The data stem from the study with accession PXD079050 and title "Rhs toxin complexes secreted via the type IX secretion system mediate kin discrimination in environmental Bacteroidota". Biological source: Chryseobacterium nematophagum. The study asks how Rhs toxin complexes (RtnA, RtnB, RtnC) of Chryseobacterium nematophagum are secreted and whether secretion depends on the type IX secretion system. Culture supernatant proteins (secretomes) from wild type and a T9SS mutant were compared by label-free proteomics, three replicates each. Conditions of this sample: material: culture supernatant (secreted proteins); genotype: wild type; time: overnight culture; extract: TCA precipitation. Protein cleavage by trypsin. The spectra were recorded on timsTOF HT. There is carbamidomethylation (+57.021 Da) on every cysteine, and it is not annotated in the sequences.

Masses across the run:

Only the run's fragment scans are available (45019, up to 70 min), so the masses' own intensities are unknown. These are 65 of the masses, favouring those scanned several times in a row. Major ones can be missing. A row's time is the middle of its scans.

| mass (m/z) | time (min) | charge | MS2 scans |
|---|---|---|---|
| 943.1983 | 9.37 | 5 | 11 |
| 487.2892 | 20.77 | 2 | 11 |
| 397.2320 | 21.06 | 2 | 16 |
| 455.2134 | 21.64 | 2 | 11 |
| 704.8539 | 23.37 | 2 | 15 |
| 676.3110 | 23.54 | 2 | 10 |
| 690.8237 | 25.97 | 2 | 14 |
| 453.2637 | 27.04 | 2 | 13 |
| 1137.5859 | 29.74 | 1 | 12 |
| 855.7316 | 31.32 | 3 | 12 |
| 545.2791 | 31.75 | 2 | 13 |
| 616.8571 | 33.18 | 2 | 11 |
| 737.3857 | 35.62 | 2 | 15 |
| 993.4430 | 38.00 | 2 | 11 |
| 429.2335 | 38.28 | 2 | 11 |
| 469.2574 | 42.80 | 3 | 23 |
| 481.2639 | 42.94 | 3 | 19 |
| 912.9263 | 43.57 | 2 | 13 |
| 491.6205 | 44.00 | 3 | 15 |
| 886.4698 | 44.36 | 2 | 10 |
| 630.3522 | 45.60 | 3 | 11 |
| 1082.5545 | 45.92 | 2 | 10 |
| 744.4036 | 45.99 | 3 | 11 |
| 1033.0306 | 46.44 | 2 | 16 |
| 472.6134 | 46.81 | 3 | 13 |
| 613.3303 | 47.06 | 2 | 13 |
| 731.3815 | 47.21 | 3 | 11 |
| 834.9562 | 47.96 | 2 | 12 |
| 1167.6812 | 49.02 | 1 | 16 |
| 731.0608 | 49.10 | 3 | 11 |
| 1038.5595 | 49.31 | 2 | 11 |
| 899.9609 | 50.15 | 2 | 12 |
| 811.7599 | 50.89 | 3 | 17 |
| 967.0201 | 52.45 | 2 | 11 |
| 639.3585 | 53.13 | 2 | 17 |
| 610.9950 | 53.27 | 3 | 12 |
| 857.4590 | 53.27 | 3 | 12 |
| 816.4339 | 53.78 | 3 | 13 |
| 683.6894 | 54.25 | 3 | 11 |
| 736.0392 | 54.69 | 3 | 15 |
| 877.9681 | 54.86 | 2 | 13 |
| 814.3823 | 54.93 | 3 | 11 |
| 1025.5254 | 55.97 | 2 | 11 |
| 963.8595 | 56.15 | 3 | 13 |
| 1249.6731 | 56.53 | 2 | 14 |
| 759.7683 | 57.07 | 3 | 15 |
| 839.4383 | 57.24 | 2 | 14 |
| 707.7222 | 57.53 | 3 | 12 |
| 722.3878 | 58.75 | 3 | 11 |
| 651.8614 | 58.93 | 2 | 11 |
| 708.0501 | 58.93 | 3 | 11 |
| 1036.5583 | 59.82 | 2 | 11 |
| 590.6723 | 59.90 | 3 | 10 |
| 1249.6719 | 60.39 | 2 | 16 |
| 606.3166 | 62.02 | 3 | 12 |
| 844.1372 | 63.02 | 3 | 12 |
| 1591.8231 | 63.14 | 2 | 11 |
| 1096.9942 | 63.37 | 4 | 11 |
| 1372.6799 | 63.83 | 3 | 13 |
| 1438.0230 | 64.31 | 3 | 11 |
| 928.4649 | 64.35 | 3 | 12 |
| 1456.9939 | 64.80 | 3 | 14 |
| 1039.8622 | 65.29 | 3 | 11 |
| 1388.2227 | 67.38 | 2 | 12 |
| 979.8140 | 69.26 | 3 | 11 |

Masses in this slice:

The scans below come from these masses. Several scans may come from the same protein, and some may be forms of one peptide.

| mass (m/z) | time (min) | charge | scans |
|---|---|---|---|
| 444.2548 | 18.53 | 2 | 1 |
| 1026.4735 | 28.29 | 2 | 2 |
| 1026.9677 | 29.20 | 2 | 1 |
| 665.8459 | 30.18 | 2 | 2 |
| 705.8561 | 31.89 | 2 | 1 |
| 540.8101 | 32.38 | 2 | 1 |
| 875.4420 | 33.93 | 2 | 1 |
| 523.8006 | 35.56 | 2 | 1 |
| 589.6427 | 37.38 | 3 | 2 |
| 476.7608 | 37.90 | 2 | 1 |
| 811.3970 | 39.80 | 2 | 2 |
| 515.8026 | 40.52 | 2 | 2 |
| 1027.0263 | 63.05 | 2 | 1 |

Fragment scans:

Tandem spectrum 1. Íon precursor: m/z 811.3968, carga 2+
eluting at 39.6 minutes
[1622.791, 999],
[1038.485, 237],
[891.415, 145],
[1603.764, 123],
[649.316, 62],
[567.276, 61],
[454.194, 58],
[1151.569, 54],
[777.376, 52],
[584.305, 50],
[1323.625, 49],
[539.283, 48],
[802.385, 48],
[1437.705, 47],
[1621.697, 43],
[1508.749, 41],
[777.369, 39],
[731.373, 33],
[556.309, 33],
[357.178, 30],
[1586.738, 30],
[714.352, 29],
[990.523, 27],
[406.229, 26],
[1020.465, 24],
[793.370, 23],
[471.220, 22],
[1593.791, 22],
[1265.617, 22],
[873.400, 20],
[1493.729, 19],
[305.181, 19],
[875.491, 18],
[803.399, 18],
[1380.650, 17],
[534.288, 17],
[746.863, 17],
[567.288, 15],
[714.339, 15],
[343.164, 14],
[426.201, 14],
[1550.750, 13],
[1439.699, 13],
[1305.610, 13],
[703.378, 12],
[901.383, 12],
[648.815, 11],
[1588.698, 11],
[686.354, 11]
Candidates:
* AGLDNLFNQDQTSAK, very strong, 99%
Protein: DUF4835 family protein (D1632_01270, A0A3M7LD17)
What each peak is:
* 1038.485 = y9
* 891.415 = y8
* 649.316 = y6
* 567.276 = b6-NH3
* 454.194 = b5-NH3
* 1151.569 = y10
* 777.376 = y7
* 584.305 = b6
* 802.385 = precursor-H2O²⁺
* 731.373 = b7
* 556.309 = a6
* 357.178 = b4
* 714.352 = b7-NH3
* 406.229 = y4
* 1020.465 = y9-H2O
* 471.220 = b5
* 1265.617 = y11
* 873.400 = y8-H2O
* 1493.729 = y13
* 305.181 = y3
* 1380.650 = y12
* 534.288 = y5
* 567.288 = y10-H2O²⁺
* 343.164 = internal LDN
* 1550.750 = y14
* 703.378 = a7

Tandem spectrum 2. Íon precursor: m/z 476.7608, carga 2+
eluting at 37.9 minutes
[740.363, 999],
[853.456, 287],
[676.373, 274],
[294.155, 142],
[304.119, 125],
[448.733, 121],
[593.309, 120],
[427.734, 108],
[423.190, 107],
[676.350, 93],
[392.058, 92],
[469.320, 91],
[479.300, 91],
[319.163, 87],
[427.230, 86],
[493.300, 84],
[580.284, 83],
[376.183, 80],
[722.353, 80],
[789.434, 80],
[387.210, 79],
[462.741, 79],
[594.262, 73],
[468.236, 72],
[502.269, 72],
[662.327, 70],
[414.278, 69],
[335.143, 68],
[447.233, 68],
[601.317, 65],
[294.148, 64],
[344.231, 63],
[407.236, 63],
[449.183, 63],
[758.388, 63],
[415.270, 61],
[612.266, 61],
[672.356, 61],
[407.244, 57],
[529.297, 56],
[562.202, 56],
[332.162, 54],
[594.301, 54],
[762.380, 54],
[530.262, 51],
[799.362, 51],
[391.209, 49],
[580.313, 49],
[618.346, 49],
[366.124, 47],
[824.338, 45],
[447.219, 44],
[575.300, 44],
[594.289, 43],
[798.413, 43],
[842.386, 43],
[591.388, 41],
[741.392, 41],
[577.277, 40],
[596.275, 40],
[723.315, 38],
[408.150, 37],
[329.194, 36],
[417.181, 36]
Candidates:
* VIFDALM(ox)K, strong, 90%
Protein: DUF4835 family protein (D1632_01270, A0A3M7LD17)
What each peak is:
* 740.363 = y6
* 853.456 = y7
* 676.373 = y6-CH4SO
* 593.309 = y5
* 427.230 = y7²⁺
* 722.353 = y6-H2O
* 294.148 = y2
* 407.236 = y3
* 529.297 = y5-CH4SO
* 575.300 = y5-H2O

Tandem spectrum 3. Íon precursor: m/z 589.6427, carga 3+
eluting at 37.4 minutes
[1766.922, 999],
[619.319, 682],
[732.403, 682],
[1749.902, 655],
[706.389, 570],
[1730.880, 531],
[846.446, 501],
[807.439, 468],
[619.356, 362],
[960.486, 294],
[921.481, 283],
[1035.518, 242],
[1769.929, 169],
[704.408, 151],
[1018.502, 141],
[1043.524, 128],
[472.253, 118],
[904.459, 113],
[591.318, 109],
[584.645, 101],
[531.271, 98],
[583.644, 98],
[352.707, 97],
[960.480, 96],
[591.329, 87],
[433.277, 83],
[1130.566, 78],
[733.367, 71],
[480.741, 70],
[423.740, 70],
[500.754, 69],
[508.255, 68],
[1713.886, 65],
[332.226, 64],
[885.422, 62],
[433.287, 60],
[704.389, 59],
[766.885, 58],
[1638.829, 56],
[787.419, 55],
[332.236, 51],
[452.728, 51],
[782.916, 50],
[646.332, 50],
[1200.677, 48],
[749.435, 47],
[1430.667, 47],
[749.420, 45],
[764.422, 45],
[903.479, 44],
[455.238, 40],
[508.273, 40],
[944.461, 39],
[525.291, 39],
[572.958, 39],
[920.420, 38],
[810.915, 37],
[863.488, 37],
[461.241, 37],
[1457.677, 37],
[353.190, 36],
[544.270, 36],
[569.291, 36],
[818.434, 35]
Candidates:
* SLRDFINNTSWTGKK, very strong, 99%
Protein: DUF4835 family protein (D1632_01270, A0A3M7LD17)
What each peak is:
* 1766.922 = precursor
* 619.319 = b5
* 732.403 = b6
* 706.389 = y6
* 846.446 = b7
* 807.439 = y7
* 619.356 = y5
* 960.486 = b8
* 921.481 = y8
* 1035.518 = y9
* 704.408 = a6
* 1018.502 = y9-NH3
* 1043.524 = b9-H2O
* 472.253 = b4
* 904.459 = y8-NH3
* 531.271 = b9²⁺
* 583.644 = precursor-H2O³⁺
* 433.277 = y4
* 1130.566 = b10-H2O
* 480.741 = b8²⁺
* 332.226 = y3
* 452.728 = y8-NH3²⁺
* 903.479 = y8-H2O
* 810.915 = b14²⁺
* 461.241 = y8²⁺

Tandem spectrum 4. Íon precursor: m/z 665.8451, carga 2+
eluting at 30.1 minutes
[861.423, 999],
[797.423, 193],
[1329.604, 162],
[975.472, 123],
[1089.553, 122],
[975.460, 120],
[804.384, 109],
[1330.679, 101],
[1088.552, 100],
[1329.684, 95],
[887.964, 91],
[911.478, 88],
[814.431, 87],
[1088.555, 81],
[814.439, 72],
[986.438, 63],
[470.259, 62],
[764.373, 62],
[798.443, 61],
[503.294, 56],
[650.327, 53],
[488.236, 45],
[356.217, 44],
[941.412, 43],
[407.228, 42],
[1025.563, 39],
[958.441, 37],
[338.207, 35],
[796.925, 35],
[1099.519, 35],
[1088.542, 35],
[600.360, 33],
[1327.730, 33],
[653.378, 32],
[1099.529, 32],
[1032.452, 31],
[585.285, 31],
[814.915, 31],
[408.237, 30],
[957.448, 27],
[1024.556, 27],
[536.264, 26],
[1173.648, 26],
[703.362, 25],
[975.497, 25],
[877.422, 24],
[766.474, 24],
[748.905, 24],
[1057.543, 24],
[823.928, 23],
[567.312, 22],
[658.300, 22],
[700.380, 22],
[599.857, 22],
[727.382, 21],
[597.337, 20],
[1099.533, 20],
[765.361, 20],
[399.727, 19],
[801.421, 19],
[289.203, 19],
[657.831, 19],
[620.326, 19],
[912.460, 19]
Candidates:
* EILNPNM(ox)SQLR, very strong, 99%
Protein: DUF4835 family protein (D1632_01270, A0A3M7LD17)
What each peak is:
* 861.423 = y7
* 797.423 = y7-CH4SO
* 975.472 = y8
* 1089.553 = y9 iso1
* 1330.679 = precursor
* 1088.552 = y9
* 470.259 = b4
* 764.373 = y6
* 503.294 = y4
* 650.327 = y5
* 488.236 = y8²⁺
* 356.217 = b3
* 958.441 = y8-NH3
* 338.207 = b3-H2O
* 957.448 = y8-H2O
* 1024.556 = y9-CH4SO
* 536.264 = y9-NH3²⁺
* 567.312 = b5

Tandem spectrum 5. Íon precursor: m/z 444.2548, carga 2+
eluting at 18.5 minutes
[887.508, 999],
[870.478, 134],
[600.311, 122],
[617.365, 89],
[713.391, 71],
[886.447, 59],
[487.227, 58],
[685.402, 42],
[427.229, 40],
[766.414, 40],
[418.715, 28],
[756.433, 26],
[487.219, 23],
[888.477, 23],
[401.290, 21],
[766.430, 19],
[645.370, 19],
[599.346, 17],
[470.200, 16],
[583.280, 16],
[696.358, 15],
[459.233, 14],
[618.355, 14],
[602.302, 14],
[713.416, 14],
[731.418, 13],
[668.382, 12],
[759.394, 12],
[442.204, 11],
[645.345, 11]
Candidates:
* NRSQ(deam)LIR, strong, 95%
Protein: DUF4835 family protein (D1632_01270, A0A3M7LD17)
What each peak is:
* 887.508 = precursor
* 600.311 = b5
* 617.365 = y5
* 713.391 = b6
* 487.227 = b4
* 685.402 = a6
* 756.433 = y6-NH3
* 401.290 = y3
* 599.346 = y5-H2O
* 470.200 = b4-NH3
* 583.280 = b5-NH3
* 696.358 = b6-NH3
* 459.233 = a4

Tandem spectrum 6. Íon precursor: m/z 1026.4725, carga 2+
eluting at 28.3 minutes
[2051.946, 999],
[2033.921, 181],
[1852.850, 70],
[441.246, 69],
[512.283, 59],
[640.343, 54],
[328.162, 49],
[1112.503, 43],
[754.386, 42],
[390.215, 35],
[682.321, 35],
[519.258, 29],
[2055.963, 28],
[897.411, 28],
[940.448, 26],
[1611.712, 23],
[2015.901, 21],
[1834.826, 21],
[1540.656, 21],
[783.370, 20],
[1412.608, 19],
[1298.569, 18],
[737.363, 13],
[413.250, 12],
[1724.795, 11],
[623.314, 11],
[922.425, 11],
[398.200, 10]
Candidates:
* AQQIAQNGESQNTYEGWK, very strong, 99%
Protein: DUF4835 family protein (D1632_01270, A0A3M7LD17)
What each peak is:
* 2051.946 = precursor
* 1852.850 = y16
* 441.246 = b4
* 512.283 = b5
* 640.343 = b6
* 328.162 = b3
* 1112.503 = y9
* 754.386 = b7
* 390.215 = y3
* 682.321 = y5
* 519.258 = y4
* 897.411 = y7
* 940.448 = b9
* 1611.712 = y14
* 1834.826 = y16-H2O
* 1540.656 = y13
* 783.370 = y6
* 1412.608 = y12
* 1298.569 = y11
* 737.363 = b7-NH3
* 413.250 = a4
* 1724.795 = y15
* 623.314 = b6-NH3

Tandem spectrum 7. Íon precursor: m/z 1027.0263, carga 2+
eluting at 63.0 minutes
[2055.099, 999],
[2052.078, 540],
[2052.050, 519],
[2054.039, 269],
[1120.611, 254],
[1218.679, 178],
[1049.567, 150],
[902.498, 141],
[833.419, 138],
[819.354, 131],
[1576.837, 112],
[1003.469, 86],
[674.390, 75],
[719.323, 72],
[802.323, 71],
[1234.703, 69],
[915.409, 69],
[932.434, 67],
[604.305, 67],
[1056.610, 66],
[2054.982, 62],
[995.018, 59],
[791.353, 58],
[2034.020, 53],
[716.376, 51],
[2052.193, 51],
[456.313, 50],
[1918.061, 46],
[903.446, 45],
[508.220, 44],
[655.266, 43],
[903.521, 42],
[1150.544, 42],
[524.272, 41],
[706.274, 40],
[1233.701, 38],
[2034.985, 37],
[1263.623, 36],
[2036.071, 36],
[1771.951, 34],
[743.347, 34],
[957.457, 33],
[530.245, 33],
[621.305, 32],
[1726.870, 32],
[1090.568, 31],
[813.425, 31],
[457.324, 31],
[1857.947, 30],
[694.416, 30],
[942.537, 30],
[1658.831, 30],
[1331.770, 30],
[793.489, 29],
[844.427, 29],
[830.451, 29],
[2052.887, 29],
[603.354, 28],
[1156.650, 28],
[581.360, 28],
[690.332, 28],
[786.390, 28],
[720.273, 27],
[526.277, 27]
Candidates: unknown
Several fragments fit a peptide of similar m/z: IAEDENFIAFLDAM(ox)PLVK [z=2] - y5 603.354, y6 674.390, b7 819.354, y8 902.498, b8 932.434, b9 1003.469, y9 1049.567, y10 1120.611, b10 1150.544, b11 1263.623

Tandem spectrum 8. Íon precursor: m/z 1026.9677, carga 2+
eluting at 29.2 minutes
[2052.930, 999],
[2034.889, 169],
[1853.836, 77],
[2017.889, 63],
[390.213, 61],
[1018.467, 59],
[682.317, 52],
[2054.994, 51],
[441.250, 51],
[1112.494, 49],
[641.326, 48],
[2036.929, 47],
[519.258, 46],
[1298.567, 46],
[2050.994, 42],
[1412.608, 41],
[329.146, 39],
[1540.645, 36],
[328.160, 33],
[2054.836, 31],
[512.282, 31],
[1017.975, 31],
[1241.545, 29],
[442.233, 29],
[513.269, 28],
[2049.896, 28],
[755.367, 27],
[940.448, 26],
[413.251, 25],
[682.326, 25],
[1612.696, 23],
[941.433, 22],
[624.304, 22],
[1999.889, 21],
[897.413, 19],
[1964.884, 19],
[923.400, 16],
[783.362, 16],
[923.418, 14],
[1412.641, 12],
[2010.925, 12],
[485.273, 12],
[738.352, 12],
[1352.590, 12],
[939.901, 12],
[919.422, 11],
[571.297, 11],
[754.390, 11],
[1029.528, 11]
Candidates:
* AQQIAQ(deam)NGESQNTYEGWK, weak, 50%
* AQQ(deam)IAQNGESQNTYEGWK, weak, 40%
Too few site-determining ions to place the modification firmly.
Protein: DUF4835 family protein (D1632_01270, A0A3M7LD17)
What each peak is under the best match:
* 2052.930 = precursor
* 1853.836 = y16
* 390.213 = y3
* 1018.467 = precursor-NH3²⁺
* 682.317 = y5
* 441.250 = b4
* 1112.494 = y9
* 641.326 = b6
* 519.258 = y4
* 1298.567 = y11
* 1412.608 = y12
* 328.160 = b3
* 512.282 = b5
* 1017.975 = precursor-H2O²⁺
* 1241.545 = y10
* 442.233 = internal QIAQ(deam)
* 755.367 = b7
* 413.251 = a4
* 1612.696 = y14
* 941.433 = b9
* 624.304 = b6-NH3
* 897.413 = y7
* 1964.884 = y17-NH3
* 783.362 = y6
* 923.418 = b9-H2O
* 738.352 = b7-NH3

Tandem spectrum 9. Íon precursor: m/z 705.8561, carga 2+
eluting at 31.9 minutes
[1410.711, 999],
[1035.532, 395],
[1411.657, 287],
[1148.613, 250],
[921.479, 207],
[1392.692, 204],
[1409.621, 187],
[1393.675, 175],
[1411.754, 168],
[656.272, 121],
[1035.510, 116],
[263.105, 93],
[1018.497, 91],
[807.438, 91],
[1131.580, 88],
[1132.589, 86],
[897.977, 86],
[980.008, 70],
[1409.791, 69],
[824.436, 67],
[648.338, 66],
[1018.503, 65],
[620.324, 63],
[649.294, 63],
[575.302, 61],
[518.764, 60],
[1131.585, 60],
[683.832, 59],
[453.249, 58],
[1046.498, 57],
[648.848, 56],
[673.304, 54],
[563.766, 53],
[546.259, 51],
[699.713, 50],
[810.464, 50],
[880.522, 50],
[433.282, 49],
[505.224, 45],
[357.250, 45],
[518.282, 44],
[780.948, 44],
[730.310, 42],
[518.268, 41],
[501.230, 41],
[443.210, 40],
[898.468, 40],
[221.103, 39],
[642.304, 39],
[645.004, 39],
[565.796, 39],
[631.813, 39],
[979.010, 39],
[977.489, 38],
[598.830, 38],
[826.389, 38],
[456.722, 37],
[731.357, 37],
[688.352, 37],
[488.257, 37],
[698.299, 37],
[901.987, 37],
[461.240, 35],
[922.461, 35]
Compared with scan 3, this peptide measures about 356.21 Da lighter. Recurring here: scan 3's y4, y7, y8, y8²⁺ and y9. Shifted by that mass: scan 3's b5 to 263.105 (b2 here).
Candidates:
* DFINNTSWTGKK, very strong, 99%
Protein: DUF4835 family protein (D1632_01270, A0A3M7LD17)
What each peak is:
* 1410.711 = precursor
* 1035.532 = y9
* 1148.613 = y10
* 921.479 = y8
* 263.105 = b2
* 1018.497 = y9-NH3
* 807.438 = y7
* 1131.580 = y10-NH3
* 1132.589 = y10-NH3 iso1
* 648.338 = y11²⁺
* 433.282 = y4
* 518.268 = y9²⁺
* 565.796 = y10-H2O²⁺
* 461.240 = y8²⁺

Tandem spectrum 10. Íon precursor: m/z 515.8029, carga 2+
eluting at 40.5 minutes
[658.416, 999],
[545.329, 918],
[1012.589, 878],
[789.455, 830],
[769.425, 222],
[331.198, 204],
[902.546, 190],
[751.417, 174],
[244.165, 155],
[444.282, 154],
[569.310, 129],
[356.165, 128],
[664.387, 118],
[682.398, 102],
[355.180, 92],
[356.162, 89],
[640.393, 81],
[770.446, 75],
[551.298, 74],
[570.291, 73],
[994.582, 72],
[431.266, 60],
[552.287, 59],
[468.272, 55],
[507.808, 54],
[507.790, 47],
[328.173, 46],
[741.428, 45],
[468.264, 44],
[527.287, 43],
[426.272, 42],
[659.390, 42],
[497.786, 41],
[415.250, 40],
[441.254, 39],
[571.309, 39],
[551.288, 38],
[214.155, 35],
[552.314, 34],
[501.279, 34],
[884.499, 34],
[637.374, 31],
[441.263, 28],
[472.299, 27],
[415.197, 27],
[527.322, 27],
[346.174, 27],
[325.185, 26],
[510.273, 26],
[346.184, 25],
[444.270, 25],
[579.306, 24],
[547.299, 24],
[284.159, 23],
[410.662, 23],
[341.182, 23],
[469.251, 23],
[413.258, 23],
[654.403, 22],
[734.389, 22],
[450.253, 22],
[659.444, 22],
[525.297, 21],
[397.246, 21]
Candidates:
* QLMLTLSPK, very strong, 99%
Protein: DUF4835 family protein (D1632_01270, A0A3M7LD17)
What each peak is:
* 658.416 = y6
* 545.329 = y5
* 789.455 = y7
* 769.425 = b7-H2O
* 331.198 = y3
* 902.546 = y8
* 244.165 = y2
* 444.282 = y4
* 569.310 = b5-H2O
* 356.165 = b3-NH3
* 682.398 = b6-H2O
* 355.180 = b3-H2O
* 640.393 = y6-H2O
* 570.291 = b5-NH3
* 468.264 = b4-H2O
* 426.272 = y4-H2O
* 214.155 = a2
* 884.499 = b8
* 527.322 = y5-H2O
* 469.251 = b4-NH3

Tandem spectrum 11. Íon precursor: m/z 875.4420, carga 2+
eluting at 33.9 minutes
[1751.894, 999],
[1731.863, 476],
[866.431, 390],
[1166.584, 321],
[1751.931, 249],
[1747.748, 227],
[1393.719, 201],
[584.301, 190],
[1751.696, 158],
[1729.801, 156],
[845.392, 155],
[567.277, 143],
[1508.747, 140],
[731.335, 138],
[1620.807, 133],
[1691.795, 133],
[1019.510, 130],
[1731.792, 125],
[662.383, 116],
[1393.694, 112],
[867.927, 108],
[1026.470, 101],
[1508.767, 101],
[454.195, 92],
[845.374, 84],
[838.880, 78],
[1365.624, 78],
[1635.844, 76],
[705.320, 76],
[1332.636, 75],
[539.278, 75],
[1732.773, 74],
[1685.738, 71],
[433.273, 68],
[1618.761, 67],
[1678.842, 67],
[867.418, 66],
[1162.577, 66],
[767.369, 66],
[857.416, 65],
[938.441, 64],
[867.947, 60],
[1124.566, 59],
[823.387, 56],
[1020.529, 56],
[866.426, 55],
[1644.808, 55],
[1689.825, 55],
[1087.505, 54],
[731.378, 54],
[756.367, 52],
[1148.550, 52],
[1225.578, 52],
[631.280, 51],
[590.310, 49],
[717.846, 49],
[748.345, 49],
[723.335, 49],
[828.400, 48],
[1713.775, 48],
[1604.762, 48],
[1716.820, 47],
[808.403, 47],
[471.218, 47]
Compared with scan 1, the neutral mass is about 128.09 Da heavier. Shared peaks include that scan's b5, b6 and b7. Moved by the same mass: that scan's y3 to 433.273 (y4 here), y5 to 662.383 (y6 here), y8 to 1019.510 (y9 here), y9 to 1166.584 (y10 here), y11 to 1393.719 (y12 here).
Candidates:
* AGLDNLFNQDQTSAKK, very strong, 99%
Protein: DUF4835 family protein (D1632_01270, A0A3M7LD17)
What each peak is:
* 866.431 = precursor-H2O²⁺
* 1166.584 = y10
* 1393.719 = y12
* 584.301 = b6
* 567.277 = b6-NH3
* 1508.747 = y13
* 1019.510 = y9
* 662.383 = y6
* 454.195 = b5-NH3
* 433.273 = y4
* 1678.842 = y15
* 731.378 = b7
* 1148.550 = y10-H2O
* 828.400 = b8-NH3
* 1604.762 = y14-NH3
* 471.218 = b5

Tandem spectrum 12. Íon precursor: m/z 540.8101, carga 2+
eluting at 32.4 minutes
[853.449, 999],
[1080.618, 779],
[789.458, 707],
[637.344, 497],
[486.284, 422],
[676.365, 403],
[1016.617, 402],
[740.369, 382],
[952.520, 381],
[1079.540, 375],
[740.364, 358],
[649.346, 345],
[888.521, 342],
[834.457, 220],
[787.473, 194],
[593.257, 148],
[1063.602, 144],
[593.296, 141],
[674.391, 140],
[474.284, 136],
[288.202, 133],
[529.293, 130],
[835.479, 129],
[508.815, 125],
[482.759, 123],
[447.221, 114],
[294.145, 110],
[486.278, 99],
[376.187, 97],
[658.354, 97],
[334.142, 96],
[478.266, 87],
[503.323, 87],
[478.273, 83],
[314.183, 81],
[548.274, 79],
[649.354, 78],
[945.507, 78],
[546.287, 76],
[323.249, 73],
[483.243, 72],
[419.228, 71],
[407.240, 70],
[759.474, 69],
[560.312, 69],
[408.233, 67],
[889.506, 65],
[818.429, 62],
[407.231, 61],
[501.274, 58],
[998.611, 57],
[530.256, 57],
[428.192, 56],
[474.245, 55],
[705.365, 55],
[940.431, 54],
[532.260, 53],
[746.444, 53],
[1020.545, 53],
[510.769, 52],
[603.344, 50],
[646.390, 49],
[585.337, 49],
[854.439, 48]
Compared with scan 2, this peptide measures about 128.10 Da heavier. The peaks in common include that scan's y2, y3, y5, y6 and y7.
Candidates:
* KVIFDALM(ox)K, very strong, 99%
Protein: DUF4835 family protein (D1632_01270, A0A3M7LD17)
What each peak is:
* 853.449 = y7
* 1080.618 = precursor
* 676.365 = y6-CH4SO
* 952.520 = y8
* 740.364 = y6
* 888.521 = y8-CH4SO
* 787.473 = b7
* 593.296 = y5
* 674.391 = b6
* 447.221 = internal IFDA
* 294.145 = y2
* 376.187 = internal IFD
* 334.142 = internal FDA
* 478.266 = y4
* 323.249 = b3-H2O
* 759.474 = a7
* 407.231 = y3
* 603.344 = b5
* 646.390 = a6
* 585.337 = b5-H2O

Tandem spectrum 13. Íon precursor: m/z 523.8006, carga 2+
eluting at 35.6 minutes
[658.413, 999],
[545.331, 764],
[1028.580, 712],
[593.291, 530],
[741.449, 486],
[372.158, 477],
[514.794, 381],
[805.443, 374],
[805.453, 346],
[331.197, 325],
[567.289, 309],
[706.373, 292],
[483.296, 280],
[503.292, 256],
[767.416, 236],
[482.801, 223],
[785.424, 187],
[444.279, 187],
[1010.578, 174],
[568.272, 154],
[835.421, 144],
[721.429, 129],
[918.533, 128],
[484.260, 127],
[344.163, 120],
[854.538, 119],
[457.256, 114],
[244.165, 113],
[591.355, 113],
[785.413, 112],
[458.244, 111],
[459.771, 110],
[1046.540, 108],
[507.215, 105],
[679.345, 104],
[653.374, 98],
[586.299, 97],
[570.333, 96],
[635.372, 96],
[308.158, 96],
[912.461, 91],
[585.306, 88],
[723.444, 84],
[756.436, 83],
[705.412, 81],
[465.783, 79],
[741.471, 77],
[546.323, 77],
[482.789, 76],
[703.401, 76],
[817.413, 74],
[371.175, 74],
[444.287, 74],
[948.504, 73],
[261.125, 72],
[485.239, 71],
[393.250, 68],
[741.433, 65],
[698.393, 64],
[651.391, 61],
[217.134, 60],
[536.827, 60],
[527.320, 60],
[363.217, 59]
Against scan 10, this peptide measures about 16.00 Da heavier. Shared peaks include scan 10's y2, y3, y4, y5 and y6. Shifted by that mass: that scan's y7 to 805.453, y8 to 918.533.
Candidates:
* QLM(ox)LTLSPK, very strong, 99%
Protein: DUF4835 family protein (D1632_01270, A0A3M7LD17)
What each peak is:
* 658.413 = y6
* 545.331 = y5
* 741.449 = y7-CH4SO
* 372.158 = b3-NH3
* 514.794 = precursor-H2O²⁺
* 805.453 = y7
* 331.197 = y3
* 785.424 = b7-H2O
* 444.279 = y4
* 918.533 = y8
* 484.260 = b4-H2O
* 854.538 = y8-CH4SO
* 244.165 = y2
* 459.771 = y8²⁺
* 585.306 = b5-H2O
* 371.175 = b3-H2O
* 485.239 = b4-NH3
* 698.393 = b6-H2O
* 527.320 = y5-H2O

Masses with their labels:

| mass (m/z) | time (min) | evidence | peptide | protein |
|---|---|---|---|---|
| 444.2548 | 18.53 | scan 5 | NRSQ(deam)LIR | DUF4835 family protein (A0A3M7LD17) |
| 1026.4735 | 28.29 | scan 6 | AQQIAQNGESQNTYEGWK | DUF4835 family protein (A0A3M7LD17) |
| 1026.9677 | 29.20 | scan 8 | AQQIAQ(deam)NGESQNTYEGWK (site uncertain) | DUF4835 family protein (A0A3M7LD17) |
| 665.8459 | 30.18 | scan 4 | EILNPNM(ox)SQLR | DUF4835 family protein (A0A3M7LD17) |
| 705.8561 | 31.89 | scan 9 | DFINNTSWTGKK | DUF4835 family protein (A0A3M7LD17) |
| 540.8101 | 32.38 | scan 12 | KVIFDALM(ox)K | DUF4835 family protein (A0A3M7LD17) |
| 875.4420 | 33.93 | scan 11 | AGLDNLFNQDQTSAKK | DUF4835 family protein (A0A3M7LD17) |
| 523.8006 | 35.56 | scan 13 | QLM(ox)LTLSPK | DUF4835 family protein (A0A3M7LD17) |
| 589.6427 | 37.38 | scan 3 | SLRDFINNTSWTGKK | DUF4835 family protein (A0A3M7LD17) |
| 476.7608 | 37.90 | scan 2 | VIFDALM(ox)K | DUF4835 family protein (A0A3M7LD17) |
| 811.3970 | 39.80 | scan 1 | AGLDNLFNQDQTSAK | DUF4835 family protein (A0A3M7LD17) |
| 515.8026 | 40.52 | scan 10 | QLMLTLSPK | DUF4835 family protein (A0A3M7LD17) |
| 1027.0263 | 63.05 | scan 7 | unlabelled | - |

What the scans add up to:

- Scans 1, 2, 3, 4, 5, 6, 8, 9, 10, 11, 12 and 13: 10 peptides of DUF4835 family protein (D1632_01270, A0A3M7LD17). These scans cover residues 47-61, 166-183, 190-207, 216-239 and 283-291 of its 300 residues.